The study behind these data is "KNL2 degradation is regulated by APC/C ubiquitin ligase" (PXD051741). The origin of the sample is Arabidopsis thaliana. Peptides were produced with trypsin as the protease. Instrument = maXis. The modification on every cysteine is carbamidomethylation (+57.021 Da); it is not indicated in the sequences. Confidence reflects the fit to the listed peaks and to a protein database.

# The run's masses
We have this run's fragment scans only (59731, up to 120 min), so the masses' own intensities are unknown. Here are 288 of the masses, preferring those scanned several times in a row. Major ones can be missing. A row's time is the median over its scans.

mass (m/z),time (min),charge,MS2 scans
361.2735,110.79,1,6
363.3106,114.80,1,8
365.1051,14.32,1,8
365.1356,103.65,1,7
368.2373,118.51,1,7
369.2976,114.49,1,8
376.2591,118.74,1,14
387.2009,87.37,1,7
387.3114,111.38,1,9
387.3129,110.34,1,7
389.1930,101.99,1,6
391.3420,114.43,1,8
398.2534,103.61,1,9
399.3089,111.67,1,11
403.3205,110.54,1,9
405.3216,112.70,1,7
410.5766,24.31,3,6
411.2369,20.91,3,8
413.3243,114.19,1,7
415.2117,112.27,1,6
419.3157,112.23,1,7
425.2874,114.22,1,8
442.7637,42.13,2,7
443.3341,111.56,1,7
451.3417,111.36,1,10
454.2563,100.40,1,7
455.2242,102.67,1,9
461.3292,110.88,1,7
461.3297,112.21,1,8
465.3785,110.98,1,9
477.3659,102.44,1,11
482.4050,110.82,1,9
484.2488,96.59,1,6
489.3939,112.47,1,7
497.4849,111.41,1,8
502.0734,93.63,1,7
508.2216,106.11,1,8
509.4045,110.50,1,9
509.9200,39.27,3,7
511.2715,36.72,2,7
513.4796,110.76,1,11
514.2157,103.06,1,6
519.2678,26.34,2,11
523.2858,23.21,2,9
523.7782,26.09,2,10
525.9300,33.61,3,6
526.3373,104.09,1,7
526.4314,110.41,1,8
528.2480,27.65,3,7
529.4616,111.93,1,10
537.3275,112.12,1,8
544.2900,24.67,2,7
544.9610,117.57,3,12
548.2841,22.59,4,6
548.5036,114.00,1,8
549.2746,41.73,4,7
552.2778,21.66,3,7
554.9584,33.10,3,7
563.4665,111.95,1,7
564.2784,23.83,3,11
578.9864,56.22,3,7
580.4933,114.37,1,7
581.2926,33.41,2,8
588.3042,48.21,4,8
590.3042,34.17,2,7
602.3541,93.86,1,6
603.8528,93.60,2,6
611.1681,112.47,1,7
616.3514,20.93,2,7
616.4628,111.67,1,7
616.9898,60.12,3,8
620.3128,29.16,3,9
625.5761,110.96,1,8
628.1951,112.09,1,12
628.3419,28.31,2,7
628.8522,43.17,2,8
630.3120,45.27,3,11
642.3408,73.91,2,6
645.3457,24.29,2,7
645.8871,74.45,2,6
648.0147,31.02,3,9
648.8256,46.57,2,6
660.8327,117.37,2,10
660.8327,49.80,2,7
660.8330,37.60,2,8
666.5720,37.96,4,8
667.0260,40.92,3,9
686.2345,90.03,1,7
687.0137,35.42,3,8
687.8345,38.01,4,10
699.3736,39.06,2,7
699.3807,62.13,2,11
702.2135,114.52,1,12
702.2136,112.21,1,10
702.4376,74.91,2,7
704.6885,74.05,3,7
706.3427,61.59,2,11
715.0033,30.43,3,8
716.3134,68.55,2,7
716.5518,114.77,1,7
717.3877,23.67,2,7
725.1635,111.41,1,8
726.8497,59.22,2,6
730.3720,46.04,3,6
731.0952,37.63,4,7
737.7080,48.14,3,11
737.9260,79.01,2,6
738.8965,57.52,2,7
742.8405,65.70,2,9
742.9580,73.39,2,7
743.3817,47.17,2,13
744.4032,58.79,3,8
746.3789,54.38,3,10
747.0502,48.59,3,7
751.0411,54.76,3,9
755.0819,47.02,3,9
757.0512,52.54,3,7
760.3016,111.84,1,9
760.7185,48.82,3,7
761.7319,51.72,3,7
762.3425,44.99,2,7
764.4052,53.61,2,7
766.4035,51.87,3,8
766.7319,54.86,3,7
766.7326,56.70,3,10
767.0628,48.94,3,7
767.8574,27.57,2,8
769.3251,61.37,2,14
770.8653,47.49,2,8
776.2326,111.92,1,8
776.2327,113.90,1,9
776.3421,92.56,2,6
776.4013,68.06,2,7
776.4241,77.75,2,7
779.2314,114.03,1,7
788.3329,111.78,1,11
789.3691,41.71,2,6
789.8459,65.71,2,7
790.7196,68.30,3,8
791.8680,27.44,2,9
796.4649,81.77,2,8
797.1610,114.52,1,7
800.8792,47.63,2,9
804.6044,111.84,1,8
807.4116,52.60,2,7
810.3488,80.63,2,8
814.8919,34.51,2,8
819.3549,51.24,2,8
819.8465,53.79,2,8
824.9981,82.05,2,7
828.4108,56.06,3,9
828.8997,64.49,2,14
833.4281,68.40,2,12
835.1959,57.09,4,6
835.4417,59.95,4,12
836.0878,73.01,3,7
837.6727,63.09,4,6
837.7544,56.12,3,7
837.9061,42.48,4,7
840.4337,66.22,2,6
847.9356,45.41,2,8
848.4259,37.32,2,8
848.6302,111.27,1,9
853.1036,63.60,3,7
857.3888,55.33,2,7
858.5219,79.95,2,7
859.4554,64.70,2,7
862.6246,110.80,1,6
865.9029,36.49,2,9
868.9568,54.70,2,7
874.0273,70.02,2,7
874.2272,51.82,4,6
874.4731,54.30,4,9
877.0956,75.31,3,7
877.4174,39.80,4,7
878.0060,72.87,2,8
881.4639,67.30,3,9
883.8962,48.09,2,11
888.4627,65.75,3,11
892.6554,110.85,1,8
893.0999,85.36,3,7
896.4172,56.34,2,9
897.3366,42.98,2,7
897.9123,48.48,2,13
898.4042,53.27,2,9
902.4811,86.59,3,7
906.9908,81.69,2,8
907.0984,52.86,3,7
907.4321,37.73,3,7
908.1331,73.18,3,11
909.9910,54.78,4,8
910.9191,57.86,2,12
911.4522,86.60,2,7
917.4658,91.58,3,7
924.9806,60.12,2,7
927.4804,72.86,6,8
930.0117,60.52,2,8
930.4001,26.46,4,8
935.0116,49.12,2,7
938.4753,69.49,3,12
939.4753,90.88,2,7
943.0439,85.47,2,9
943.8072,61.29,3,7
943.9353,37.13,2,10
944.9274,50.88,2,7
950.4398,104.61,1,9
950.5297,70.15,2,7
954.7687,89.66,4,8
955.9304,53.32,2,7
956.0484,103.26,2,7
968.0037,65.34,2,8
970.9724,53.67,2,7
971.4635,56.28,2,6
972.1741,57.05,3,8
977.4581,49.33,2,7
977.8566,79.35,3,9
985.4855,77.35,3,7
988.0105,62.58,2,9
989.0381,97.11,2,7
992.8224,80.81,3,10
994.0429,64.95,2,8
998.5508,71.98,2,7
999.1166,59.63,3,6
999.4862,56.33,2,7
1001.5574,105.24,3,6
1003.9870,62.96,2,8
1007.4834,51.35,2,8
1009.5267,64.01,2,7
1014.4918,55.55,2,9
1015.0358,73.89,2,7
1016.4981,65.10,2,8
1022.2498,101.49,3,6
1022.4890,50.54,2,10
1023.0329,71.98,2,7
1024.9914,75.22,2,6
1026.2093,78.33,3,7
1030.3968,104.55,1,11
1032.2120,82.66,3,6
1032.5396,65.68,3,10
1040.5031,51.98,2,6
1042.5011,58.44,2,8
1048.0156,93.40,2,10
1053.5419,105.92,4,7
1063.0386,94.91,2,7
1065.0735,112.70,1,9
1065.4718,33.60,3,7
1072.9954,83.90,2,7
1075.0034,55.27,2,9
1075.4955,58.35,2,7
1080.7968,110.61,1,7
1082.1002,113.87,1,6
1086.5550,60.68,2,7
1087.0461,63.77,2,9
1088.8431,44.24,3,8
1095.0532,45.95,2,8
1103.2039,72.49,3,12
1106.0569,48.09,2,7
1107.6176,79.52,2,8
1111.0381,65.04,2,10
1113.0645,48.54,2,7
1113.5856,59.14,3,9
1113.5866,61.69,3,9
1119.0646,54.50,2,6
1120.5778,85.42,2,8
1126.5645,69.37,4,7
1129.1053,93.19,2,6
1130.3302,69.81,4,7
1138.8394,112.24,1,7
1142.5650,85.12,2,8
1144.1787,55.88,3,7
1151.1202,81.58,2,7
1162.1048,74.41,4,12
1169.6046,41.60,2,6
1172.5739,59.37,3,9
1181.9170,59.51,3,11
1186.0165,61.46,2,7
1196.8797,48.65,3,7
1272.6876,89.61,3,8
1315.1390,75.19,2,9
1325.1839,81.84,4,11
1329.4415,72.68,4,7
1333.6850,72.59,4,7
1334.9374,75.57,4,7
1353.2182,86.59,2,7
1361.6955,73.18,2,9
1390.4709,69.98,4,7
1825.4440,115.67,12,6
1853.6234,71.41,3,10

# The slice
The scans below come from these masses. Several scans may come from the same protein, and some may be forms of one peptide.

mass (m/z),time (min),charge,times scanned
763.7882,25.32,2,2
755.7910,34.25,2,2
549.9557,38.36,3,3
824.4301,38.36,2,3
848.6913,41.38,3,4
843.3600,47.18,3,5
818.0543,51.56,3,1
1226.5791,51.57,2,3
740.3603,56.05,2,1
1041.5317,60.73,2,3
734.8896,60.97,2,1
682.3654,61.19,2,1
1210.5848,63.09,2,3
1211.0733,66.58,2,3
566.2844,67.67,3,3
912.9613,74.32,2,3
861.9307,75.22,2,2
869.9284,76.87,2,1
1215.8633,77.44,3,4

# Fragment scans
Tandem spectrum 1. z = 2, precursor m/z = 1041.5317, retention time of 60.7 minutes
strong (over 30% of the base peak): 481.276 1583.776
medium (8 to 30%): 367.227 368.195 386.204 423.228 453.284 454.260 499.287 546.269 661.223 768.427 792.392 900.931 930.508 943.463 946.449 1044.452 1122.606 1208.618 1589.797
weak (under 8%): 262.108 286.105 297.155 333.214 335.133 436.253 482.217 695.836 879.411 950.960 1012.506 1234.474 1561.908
Candidates, best first:
1. ALNSLPYDSPGQAFVVFEK | probable, 90%
Peak assignments: 368.195 = b4-18; 386.204 = b4; 423.228 = y3; 481.276 = b5-18; 499.287 = b5; 768.427 = y6; 792.392 = y14^2+; 943.463 = b9-18; 1208.618 = y11; 1583.776 = y14

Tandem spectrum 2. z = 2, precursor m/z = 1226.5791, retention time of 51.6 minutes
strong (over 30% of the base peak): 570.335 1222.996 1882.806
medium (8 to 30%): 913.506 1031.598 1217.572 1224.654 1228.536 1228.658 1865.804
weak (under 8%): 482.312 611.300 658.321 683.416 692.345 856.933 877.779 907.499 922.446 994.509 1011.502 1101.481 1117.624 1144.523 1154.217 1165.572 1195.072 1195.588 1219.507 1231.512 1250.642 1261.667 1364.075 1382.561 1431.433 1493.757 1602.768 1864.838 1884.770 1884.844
Candidates, best first:
1. AVM[Oxidation]DLLGM[Oxidation]QTCEGTETIPLNAR | possible, 60%
Peak assignments: 570.335 = y5; 683.416 = y6; 913.506 = y8; 1217.572 = parent-18^2+; 1864.838 = b17-18; 1865.804 = b17-17; 1882.806 = b17

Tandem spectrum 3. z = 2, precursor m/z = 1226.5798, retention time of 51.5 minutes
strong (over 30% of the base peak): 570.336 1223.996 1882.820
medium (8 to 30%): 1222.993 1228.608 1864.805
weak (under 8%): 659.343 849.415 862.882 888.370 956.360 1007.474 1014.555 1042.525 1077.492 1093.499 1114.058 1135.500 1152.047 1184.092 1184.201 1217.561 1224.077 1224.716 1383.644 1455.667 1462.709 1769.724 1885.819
Candidates, best first:
1. AVM[Oxidation]DLLGM[Oxidation]QTCEGTETIPLNAR | possible, 60%
Peak assignments: 570.336 = y5; 659.343 = b6; 1014.555 = y9; 1217.561 = parent-18^2+; 1769.724 = b16; 1864.805 = b17-18; 1882.820 = b17

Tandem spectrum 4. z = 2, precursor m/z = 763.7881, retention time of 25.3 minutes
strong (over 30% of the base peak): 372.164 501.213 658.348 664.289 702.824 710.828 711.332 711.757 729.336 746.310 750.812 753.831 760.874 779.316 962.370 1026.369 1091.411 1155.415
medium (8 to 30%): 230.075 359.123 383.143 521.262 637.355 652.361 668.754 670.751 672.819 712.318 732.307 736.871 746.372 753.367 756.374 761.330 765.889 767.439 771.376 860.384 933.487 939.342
Candidates, best first:
1. NAWESM[Oxidation]DEEDER | probable, 90%
Peak assignments: 372.164 = b3; 501.213 = b4; 939.342 = y7; 962.370 = y8-64; 1026.369 = y8; 1091.411 = y9-64; 1155.415 = y9

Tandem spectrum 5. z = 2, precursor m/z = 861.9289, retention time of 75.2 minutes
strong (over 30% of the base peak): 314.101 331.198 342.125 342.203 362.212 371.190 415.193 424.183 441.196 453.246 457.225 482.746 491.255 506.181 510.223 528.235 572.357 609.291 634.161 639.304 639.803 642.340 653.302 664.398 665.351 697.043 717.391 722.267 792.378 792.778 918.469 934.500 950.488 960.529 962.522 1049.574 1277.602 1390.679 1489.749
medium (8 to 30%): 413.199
Candidates, best first:
1. [Delta:H(2)C(2)]-AEDVSVAEAIHEIVASG | possible, 40%
Peak assignments: 342.125 = b3; 342.203 = internal-EIV; 371.190 = internal-VAEA; 413.199 = a4; 441.196 = b4; 510.223 = b5-18; 528.235 = b5; 609.291 = b6-18; 639.304 = b12^2+; 639.803 = b12^2+ 13C; 1277.602 = b12; 1390.679 = b13; 1489.749 = b14

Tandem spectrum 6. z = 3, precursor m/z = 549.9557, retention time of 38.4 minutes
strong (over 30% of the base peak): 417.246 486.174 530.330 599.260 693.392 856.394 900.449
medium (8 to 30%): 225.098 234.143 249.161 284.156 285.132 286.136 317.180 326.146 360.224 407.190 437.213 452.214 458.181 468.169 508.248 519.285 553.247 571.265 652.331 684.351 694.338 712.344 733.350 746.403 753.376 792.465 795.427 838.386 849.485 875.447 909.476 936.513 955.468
Candidates, best first:
1. SHTCLLSGVYIGNVK | confident, 99%
Peak assignments: 225.098 = b2; 326.146 = b3; 360.224 = y3; 407.190 = internal-SGVY; 417.246 = y4; 458.181 = a4; 468.169 = b4-18; 486.174 = b4; 530.330 = y5; 571.265 = a5; 599.260 = b5; 684.351 = a6; 693.392 = y6; 694.338 = b6-18; 712.344 = b6; 792.465 = y7; 838.386 = b8-18; 849.485 = y8; 856.394 = b8; 936.513 = y9; 955.468 = b9

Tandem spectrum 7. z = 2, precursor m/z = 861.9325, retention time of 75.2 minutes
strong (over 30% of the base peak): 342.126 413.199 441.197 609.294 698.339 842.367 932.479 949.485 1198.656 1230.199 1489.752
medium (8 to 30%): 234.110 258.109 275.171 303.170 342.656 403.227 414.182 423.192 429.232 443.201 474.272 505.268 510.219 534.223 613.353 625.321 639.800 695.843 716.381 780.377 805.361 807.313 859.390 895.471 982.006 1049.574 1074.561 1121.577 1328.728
Candidates, best first:
1. [Delta:H(2)C(2)]-AEDVSVAEAIHEIVASG | possible, 40%
Peak assignments: 234.110 = y3; 342.126 = b3; 413.199 = a4; 423.192 = b4-18; 441.197 = b4; 510.219 = b5-18; 609.294 = b6-18; 695.843 = b13^2+; 698.339 = b7; 1489.752 = b14

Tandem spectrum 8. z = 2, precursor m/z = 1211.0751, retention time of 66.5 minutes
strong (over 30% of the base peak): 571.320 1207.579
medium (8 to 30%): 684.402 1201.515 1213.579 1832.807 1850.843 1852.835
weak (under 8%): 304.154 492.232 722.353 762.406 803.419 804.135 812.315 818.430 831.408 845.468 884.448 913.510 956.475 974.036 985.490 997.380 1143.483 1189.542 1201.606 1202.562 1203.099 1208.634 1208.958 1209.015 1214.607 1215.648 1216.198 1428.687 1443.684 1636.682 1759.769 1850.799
Candidates, best first:
1. AVMDLLGMQTCEGTETIPLN[Deamidated]AR | unlikely, 20%
2. AVMDLLGMQTCEGTETIPLNAR[Deamidated] | unlikely, 20%
Peak assignments (top candidate): 571.320 = y5; 684.402 = y6; 803.419 = a8; 831.408 = b8; 1201.606 = y11; 1202.562 = parent-17^2+; 1832.807 = b17-18; 1850.843 = b17

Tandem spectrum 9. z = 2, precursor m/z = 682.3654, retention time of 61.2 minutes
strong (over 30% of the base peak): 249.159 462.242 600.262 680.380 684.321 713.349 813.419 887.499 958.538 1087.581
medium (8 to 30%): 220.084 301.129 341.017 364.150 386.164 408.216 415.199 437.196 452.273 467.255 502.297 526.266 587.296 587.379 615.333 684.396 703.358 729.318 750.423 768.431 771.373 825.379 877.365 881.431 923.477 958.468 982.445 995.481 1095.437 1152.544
Candidates, best first:
1. LYEANWLDLVK | probable, 90%
Peak assignments: 249.159 = a2; 364.150 = internal-YEA; 415.199 = internal-WLD; 587.379 = y5; 887.499 = y7; 958.538 = y8; 1087.581 = y9

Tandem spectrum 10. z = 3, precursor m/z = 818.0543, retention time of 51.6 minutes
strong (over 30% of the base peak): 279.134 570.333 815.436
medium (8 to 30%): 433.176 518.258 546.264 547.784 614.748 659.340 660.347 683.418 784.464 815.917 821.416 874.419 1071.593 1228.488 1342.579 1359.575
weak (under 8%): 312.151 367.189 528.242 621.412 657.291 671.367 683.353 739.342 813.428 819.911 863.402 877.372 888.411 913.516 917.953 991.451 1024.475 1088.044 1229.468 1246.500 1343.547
Candidates, best first:
1. AVM[Oxidation]DLLGM[Oxidation]QTCEGTETIPLNAR | probable, 90%
Peak assignments: 433.176 = b4; 528.242 = b5-18; 546.264 = b5; 570.333 = y5; 659.340 = b6; 683.418 = y6; 784.464 = y7; 863.402 = b8; 888.411 = y16-18^2+; 913.516 = y8; 991.451 = b9; 1071.593 = y10

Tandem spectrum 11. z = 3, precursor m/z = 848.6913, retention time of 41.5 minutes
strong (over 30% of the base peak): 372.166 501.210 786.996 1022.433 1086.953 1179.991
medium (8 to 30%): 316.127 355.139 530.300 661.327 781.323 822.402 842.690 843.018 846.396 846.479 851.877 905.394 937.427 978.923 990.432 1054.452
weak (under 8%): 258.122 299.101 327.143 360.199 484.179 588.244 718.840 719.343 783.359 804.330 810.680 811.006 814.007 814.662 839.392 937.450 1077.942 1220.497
Candidates, best first:
1. NAWESM[Oxidation]DEEDERVDEYGLGQR | confident, 99%
Peak assignments: 258.122 = internal-AW; 316.127 = internal-WE; 355.139 = b3-17; 360.199 = y3; 372.166 = b3; 484.179 = b4-17; 501.210 = b4; 530.300 = y5; 588.244 = b5; 661.327 = y11^2+; 718.840 = y12^2+; 719.343 = y12^2+ 13C; 783.359 = y13^2+; 786.996 = y19^3+; 804.330 = b13^2+; 810.680 = y20^3+; 822.402 = y7; 842.690 = parent-18^3+; 843.018 = parent-17^3+; 905.394 = y15^2+; 937.427 = y8; 978.923 = y16^2+; 990.432 = y17-64^2+; 1022.433 = y17^2+; 1077.942 = y18-18^2+; 1086.953 = y18^2+; 1179.991 = y19^2+

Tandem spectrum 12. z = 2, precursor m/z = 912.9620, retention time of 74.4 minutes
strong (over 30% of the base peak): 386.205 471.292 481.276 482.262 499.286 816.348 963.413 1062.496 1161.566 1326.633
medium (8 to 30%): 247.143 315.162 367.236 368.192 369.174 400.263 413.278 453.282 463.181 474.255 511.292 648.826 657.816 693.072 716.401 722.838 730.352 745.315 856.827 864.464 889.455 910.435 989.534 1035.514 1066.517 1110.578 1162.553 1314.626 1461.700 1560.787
Compared with scan 1, the neutral mass is about 257.14 Da lighter. Shared peaks include that scan's b4 and b5. Moved by the same mass: scan 1's y6 to 511.292 (y4 here), y14 to 1326.633 (y12 here).
Candidates, best first:
1. ALNSLPYDSPGQAFVVF | probable, 90%
Peak assignments: 247.143 = y2-18; 368.192 = b4-18; 369.174 = b4-17; 386.205 = b4; 463.181 = internal-PYDS; 471.292 = a5; 481.276 = b5-18; 482.262 = b5-17; 499.286 = b5; 511.292 = y4; 864.464 = y8; 1066.517 = y10; 1314.626 = b13; 1326.633 = y12; 1461.700 = b14; 1560.787 = b15

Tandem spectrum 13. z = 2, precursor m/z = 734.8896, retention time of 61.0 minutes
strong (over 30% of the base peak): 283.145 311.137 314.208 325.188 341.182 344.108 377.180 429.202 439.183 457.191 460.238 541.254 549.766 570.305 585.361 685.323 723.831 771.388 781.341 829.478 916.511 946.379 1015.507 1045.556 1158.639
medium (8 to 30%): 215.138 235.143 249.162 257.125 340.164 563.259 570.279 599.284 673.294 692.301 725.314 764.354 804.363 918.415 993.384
Candidates, best first:
1. YFIESPFPEVLK | probable, 90%
Peak assignments: 283.145 = a2; 311.137 = b2; 585.361 = y5; 829.478 = y7; 916.511 = y8; 1045.556 = y9; 1158.639 = y10

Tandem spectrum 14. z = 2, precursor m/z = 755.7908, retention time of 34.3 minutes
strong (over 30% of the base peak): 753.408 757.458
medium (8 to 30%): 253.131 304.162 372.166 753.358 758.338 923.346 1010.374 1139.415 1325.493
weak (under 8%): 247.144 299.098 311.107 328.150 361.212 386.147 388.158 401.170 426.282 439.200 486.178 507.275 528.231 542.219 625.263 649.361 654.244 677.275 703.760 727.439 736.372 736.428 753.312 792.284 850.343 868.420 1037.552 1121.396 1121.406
Against scan 4, the neutral mass is about 15.99 Da lighter. The peaks in common include that scan's b3. Shifted by that mass: that scan's y7 to 923.346, y8 to 1010.374, y9 to 1139.415.
Candidates, best first:
1. NAWESMDEEDER | confident, 99%
Peak assignments: 304.162 = y2; 372.166 = b3; 654.244 = y10-18^2+; 677.275 = y5; 923.346 = y7; 1010.374 = y8; 1121.406 = y9-18; 1139.415 = y9; 1325.493 = y10

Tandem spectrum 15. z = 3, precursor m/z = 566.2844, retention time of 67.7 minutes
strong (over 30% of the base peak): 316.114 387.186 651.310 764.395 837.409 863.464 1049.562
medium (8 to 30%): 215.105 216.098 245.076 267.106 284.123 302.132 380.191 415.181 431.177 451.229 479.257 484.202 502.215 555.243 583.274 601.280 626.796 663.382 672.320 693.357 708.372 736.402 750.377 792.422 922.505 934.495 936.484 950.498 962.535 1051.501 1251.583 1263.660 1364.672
Candidates, best first:
1. AEDVSVAEAIHEIVASG | probable, 90%
Peak assignments: 216.098 = y3-18; 284.123 = internal-DVS-18; 302.132 = internal-DVS; 316.114 = b3; 380.191 = internal-IHE; 387.186 = a4; 415.181 = b4; 431.177 = internal-EDVS; 451.229 = internal-EAIH; 479.257 = internal-HEIV; 484.202 = b5-18; 502.215 = b5; 583.274 = b6-18; 601.280 = b6; 672.320 = b7; 1251.583 = b12; 1364.672 = b13

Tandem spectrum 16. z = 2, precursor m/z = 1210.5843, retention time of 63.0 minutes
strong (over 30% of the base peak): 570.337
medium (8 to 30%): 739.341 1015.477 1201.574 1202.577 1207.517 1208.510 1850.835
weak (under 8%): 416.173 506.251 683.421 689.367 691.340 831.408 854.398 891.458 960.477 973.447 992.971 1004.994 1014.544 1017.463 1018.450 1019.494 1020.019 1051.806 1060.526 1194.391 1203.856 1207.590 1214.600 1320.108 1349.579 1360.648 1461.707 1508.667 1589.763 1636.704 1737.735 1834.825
Relative to scan 10, the neutral mass is about 31.99 Da lighter. Recurring here: that scan's y5 and y6. Moved by the same mass: that scan's b8 to 831.408.
Candidates, best first:
1. AVMDLLGMQTCEGTETIPLNAR | probable, 90%
Peak assignments: 570.337 = y5; 683.421 = y6; 831.408 = b8; 1014.544 = y9; 1060.526 = b10; 1201.574 = parent-18^2+; 1349.579 = b12; 1360.648 = y12; 1461.707 = y13; 1589.763 = y14; 1636.704 = b15; 1737.735 = b16; 1850.835 = b17

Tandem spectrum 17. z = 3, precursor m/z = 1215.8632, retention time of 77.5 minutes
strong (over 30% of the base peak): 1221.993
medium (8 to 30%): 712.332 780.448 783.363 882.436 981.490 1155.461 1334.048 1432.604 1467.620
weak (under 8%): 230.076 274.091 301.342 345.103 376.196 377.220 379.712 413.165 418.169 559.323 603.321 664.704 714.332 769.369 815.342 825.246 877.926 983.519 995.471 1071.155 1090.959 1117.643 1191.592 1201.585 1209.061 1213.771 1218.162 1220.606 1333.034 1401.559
Candidates, best first:
1. EVDPSTGEAEDDGVEDEYQLEDLEVVAGDYMVK | possible, 60%
Peak assignments: 377.220 = y3; 712.332 = y6; 783.363 = y7; 815.342 = b8; 882.436 = y8; 1401.559 = b14

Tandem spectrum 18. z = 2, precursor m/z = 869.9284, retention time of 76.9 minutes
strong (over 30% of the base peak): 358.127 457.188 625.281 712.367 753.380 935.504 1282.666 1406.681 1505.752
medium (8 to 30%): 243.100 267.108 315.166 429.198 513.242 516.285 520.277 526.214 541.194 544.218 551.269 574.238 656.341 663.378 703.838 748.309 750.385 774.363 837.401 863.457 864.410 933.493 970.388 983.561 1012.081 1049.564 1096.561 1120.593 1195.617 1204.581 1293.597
Relative to scan 15, the neutral mass is about 42.01 Da heavier. Moved by the same mass: that scan's b3 to 358.127, b4 to 457.188, b5 to 544.218, b12 to 1293.597, b13 to 1406.681.
Candidates, best first:
1. [Acetyl]-AEDVSVAEAIHEIVASG | probable, 90%
Peak assignments: 243.100 = b2; 267.108 = internal-HE; 315.166 = y4-18; 358.127 = b3; 429.198 = a4; 457.188 = b4; 526.214 = b5-18; 544.218 = b5; 625.281 = b6-18; 703.838 = b13^2+; 712.367 = y7; 753.380 = b14^2+; 1096.561 = y11; 1195.617 = y12; 1282.666 = y13; 1293.597 = b12; 1406.681 = b13; 1505.752 = b14

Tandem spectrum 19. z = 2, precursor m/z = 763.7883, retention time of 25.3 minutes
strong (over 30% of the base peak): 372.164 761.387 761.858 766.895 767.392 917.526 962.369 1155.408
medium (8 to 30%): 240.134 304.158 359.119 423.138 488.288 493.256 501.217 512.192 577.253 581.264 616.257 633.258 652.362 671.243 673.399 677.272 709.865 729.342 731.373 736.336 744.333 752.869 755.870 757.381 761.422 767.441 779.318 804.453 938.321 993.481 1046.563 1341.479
The same precursor as scan 4 and at about the same time. Shared peaks include that scan's b3, b4 and y9.
Candidates, best first:
1. NAWESM[Oxidation]DEEDER | probable, 90%
Peak assignments: 304.158 = y2; 372.164 = b3; 501.217 = b4; 671.243 = y10^2+; 677.272 = y5; 962.369 = y8-64; 1155.408 = y9; 1341.479 = y10

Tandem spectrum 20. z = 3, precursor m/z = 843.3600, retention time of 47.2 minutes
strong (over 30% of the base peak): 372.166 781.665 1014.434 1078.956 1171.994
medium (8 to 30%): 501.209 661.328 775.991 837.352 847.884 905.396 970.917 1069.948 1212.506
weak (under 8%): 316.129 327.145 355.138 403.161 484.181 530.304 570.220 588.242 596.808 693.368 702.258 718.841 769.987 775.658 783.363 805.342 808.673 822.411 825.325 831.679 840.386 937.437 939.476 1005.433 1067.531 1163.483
Relative to scan 11, the neutral mass is about 15.99 Da lighter. Recurring here: scan 11's b5, y5, y7, y8, y11^2+, y12^2+, y13^2+ and y15^2+. Shifted by that mass, divided by the ion's charge: scan 11's y16^2+ to 970.917, y17^2+ to 1014.434, y18^2+ to 1078.956, y19^2+ to 1171.994, y19^3+ to 781.665.
Candidates, best first:
1. NAWESMDEEDERVDEYGLGQR | confident, 99%
Peak assignments: 316.129 = internal-WE; 355.138 = b3-17; 372.166 = b3; 403.161 = internal-WES; 484.181 = b4-17; 501.209 = b4; 530.304 = y5; 588.242 = b5; 596.808 = y10^2+; 661.328 = y11^2+; 693.368 = y6; 702.258 = b6-17; 718.841 = y12^2+; 781.665 = y19^3+; 783.363 = y13^2+; 805.342 = y20^3+; 822.411 = y7; 837.352 = parent-18^3+; 847.884 = y14^2+; 905.396 = y15^2+; 937.437 = y8; 970.917 = y16^2+; 1005.433 = y17-18^2+; 1014.434 = y17^2+; 1069.948 = y18-18^2+; 1078.956 = y18^2+; 1163.483 = y19-17^2+; 1171.994 = y19^2+

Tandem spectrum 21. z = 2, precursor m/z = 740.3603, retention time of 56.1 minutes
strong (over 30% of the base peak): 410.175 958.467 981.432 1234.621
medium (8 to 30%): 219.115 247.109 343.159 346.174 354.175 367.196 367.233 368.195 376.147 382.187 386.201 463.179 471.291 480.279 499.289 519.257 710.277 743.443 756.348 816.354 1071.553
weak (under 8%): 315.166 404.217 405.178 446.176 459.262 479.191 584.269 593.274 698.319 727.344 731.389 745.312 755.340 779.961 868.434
Compared with scan 12, this peptide measures about 345.20 Da lighter. The peaks in common include scan 12's b4 and b5. Moved by the same mass: scan 12's y8 to 519.257 (y5 here), y12 to 981.432 (y9 here).
Candidates, best first:
1. ALNSLPYDSPGQAF | possible, 60%
Peak assignments: 219.115 = y2-18; 368.195 = b4-18; 386.201 = b4; 405.178 = y4-17; 471.291 = a5; 499.289 = b5; 519.257 = y5; 981.432 = y9

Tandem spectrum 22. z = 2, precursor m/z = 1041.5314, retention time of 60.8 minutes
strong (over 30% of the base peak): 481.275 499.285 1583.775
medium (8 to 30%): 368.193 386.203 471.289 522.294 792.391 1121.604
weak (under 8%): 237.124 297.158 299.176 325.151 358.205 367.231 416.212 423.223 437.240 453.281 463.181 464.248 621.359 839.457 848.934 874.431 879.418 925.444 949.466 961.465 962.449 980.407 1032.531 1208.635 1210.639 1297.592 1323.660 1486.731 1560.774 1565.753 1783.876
The same precursor as scan 1 and at about the same time. Recurring here: that scan's b4, b5, y3, y11, y14 and y14^2+.
Candidates, best first:
1. ALNSLPYDSPGQAFVVFEK | confident, 99%
Peak assignments: 299.176 = b3; 368.193 = b4-18; 386.203 = b4; 423.223 = y3; 463.181 = internal-PYDS; 471.289 = a5; 481.275 = b5-18; 499.285 = b5; 522.294 = y4; 621.359 = y5; 792.391 = y14^2+; 839.457 = y7; 848.934 = y15^2+; 874.431 = b8; 949.466 = y17^2+; 961.465 = b9; 1032.531 = parent-18^2+; 1121.604 = y10; 1208.635 = y11; 1297.592 = b13-17; 1323.660 = y12; 1486.731 = y13; 1560.774 = b15; 1565.753 = y14-18; 1583.775 = y14; 1783.876 = y16

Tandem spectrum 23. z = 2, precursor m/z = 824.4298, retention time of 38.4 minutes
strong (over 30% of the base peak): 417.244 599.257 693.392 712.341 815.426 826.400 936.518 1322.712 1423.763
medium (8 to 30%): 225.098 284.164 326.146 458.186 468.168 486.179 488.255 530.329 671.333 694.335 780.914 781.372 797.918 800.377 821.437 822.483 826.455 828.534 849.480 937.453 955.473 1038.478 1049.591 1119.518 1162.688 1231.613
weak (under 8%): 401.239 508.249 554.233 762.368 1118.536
Same neutral mass as scan 6, in a different charge state and at about the same time. Recurring here: scan 6's b5, b6, b9, y4, y5, y6, y8 and y9.
Candidates, best first:
1. SHTCLLSGVYIGNVK | confident, 99%
Peak assignments: 225.098 = b2; 326.146 = b3; 417.244 = y4; 468.168 = b4-18; 486.179 = b4; 488.255 = internal-TCLL; 530.329 = y5; 599.257 = b5; 693.392 = y6; 694.335 = b6-18; 712.341 = b6; 780.914 = y14^2+; 781.372 = b7-18; 815.426 = parent-18^2+; 849.480 = y8; 936.518 = y9; 937.453 = b9-18; 955.473 = b9; 1049.591 = y10; 1118.536 = b10; 1162.688 = y11; 1231.613 = b11; 1322.712 = y12; 1423.763 = y13

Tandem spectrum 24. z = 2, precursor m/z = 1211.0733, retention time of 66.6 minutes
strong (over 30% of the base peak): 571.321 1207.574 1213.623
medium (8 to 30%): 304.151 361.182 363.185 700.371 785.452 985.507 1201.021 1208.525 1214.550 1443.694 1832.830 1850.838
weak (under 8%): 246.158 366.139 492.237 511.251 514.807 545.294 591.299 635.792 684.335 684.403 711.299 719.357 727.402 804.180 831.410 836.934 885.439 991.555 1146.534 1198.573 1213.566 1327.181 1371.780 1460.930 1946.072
Against scan 16, this peptide measures about 0.98 Da heavier. Shared peaks include scan 16's b8 and b17. Shifted by that mass: scan 16's y5 to 571.321, y6 to 684.403.
Candidates, best first:
1. AVMDLLGMQTCEGTETIPLN[Deamidated]AR | likely, 80%
2. AVMDLLGMQTCEGTETIPLNAR[Deamidated] | unlikely, 5%
Peak assignments (top candidate): 246.158 = y2; 361.182 = y3; 571.321 = y5; 684.403 = y6; 700.371 = b7; 785.452 = y7; 831.410 = b8; 1832.830 = b17-18; 1850.838 = b17

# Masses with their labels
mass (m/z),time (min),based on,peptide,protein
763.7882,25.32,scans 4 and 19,NAWESM[Oxidation]DEEDER,At4g34450
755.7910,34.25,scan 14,NAWESMDEEDER,At4g34450
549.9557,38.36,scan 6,SHTCLLSGVYIGNVK,At4g34450
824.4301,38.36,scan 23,SHTCLLSGVYIGNVK,At4g34450
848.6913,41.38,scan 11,NAWESM[Oxidation]DEEDERVDEYGLGQR,At4g34450
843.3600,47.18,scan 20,NAWESMDEEDERVDEYGLGQR,At4g34450
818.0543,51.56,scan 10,AVM[Oxidation]DLLGM[Oxidation]QTCEGTETIPLNAR,At4g34450
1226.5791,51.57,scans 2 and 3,AVM[Oxidation]DLLGM[Oxidation]QTCEGTETIPLNAR (uncertain),"At4g34450, if the peptide is right"
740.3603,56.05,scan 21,ALNSLPYDSPGQAF (uncertain),"At4g34450, if the peptide is right"
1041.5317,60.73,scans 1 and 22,ALNSLPYDSPGQAFVVFEK,At4g34450
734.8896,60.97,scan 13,YFIESPFPEVLK,XPB1 (or a close relative)
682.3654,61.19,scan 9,LYEANWLDLVK,XPB1 (or a close relative)
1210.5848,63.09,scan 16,AVMDLLGMQTCEGTETIPLNAR,At4g34450
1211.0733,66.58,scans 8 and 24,AVMDLLGMQTCEGTETIPLN[Deamidated]AR (site uncertain),At4g34450
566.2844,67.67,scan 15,AEDVSVAEAIHEIVASG,At4g34450
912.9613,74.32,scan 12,ALNSLPYDSPGQAFVVF,At4g34450
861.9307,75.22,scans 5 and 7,[Delta:H(2)C(2)]-AEDVSVAEAIHEIVASG (only a guess),"At4g34450, if the peptide is right"
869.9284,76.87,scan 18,[Acetyl]-AEDVSVAEAIHEIVASG,At4g34450
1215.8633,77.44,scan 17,EVDPSTGEAEDDGVEDEYQLEDLEVVAGDYMVK (uncertain),"At4g34450, if the peptide is right"

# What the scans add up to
- Scans 1, 4, 6, 10, 11, 12, 14, 15, 16, 18, 19, 20, 22, 23 and 24: 7 peptides of Coatomer subunit gamma (At4g34450, Q0WW26). These scans cover residues 704-722, 782-802, 811-847 and 870-886 of its 886 residues. Scans 2, 3, 5, 7, 8, 17 and 21 may belong here too.
- Scans 9 and 13: 2 peptides of General transcription and DNA repair factor IIH helicase/translocase subunit XPB1 (XPB1, Q38861). These scans cover residues 165-176 and 455-465 of its 767 residues. Each could also come from a close relative.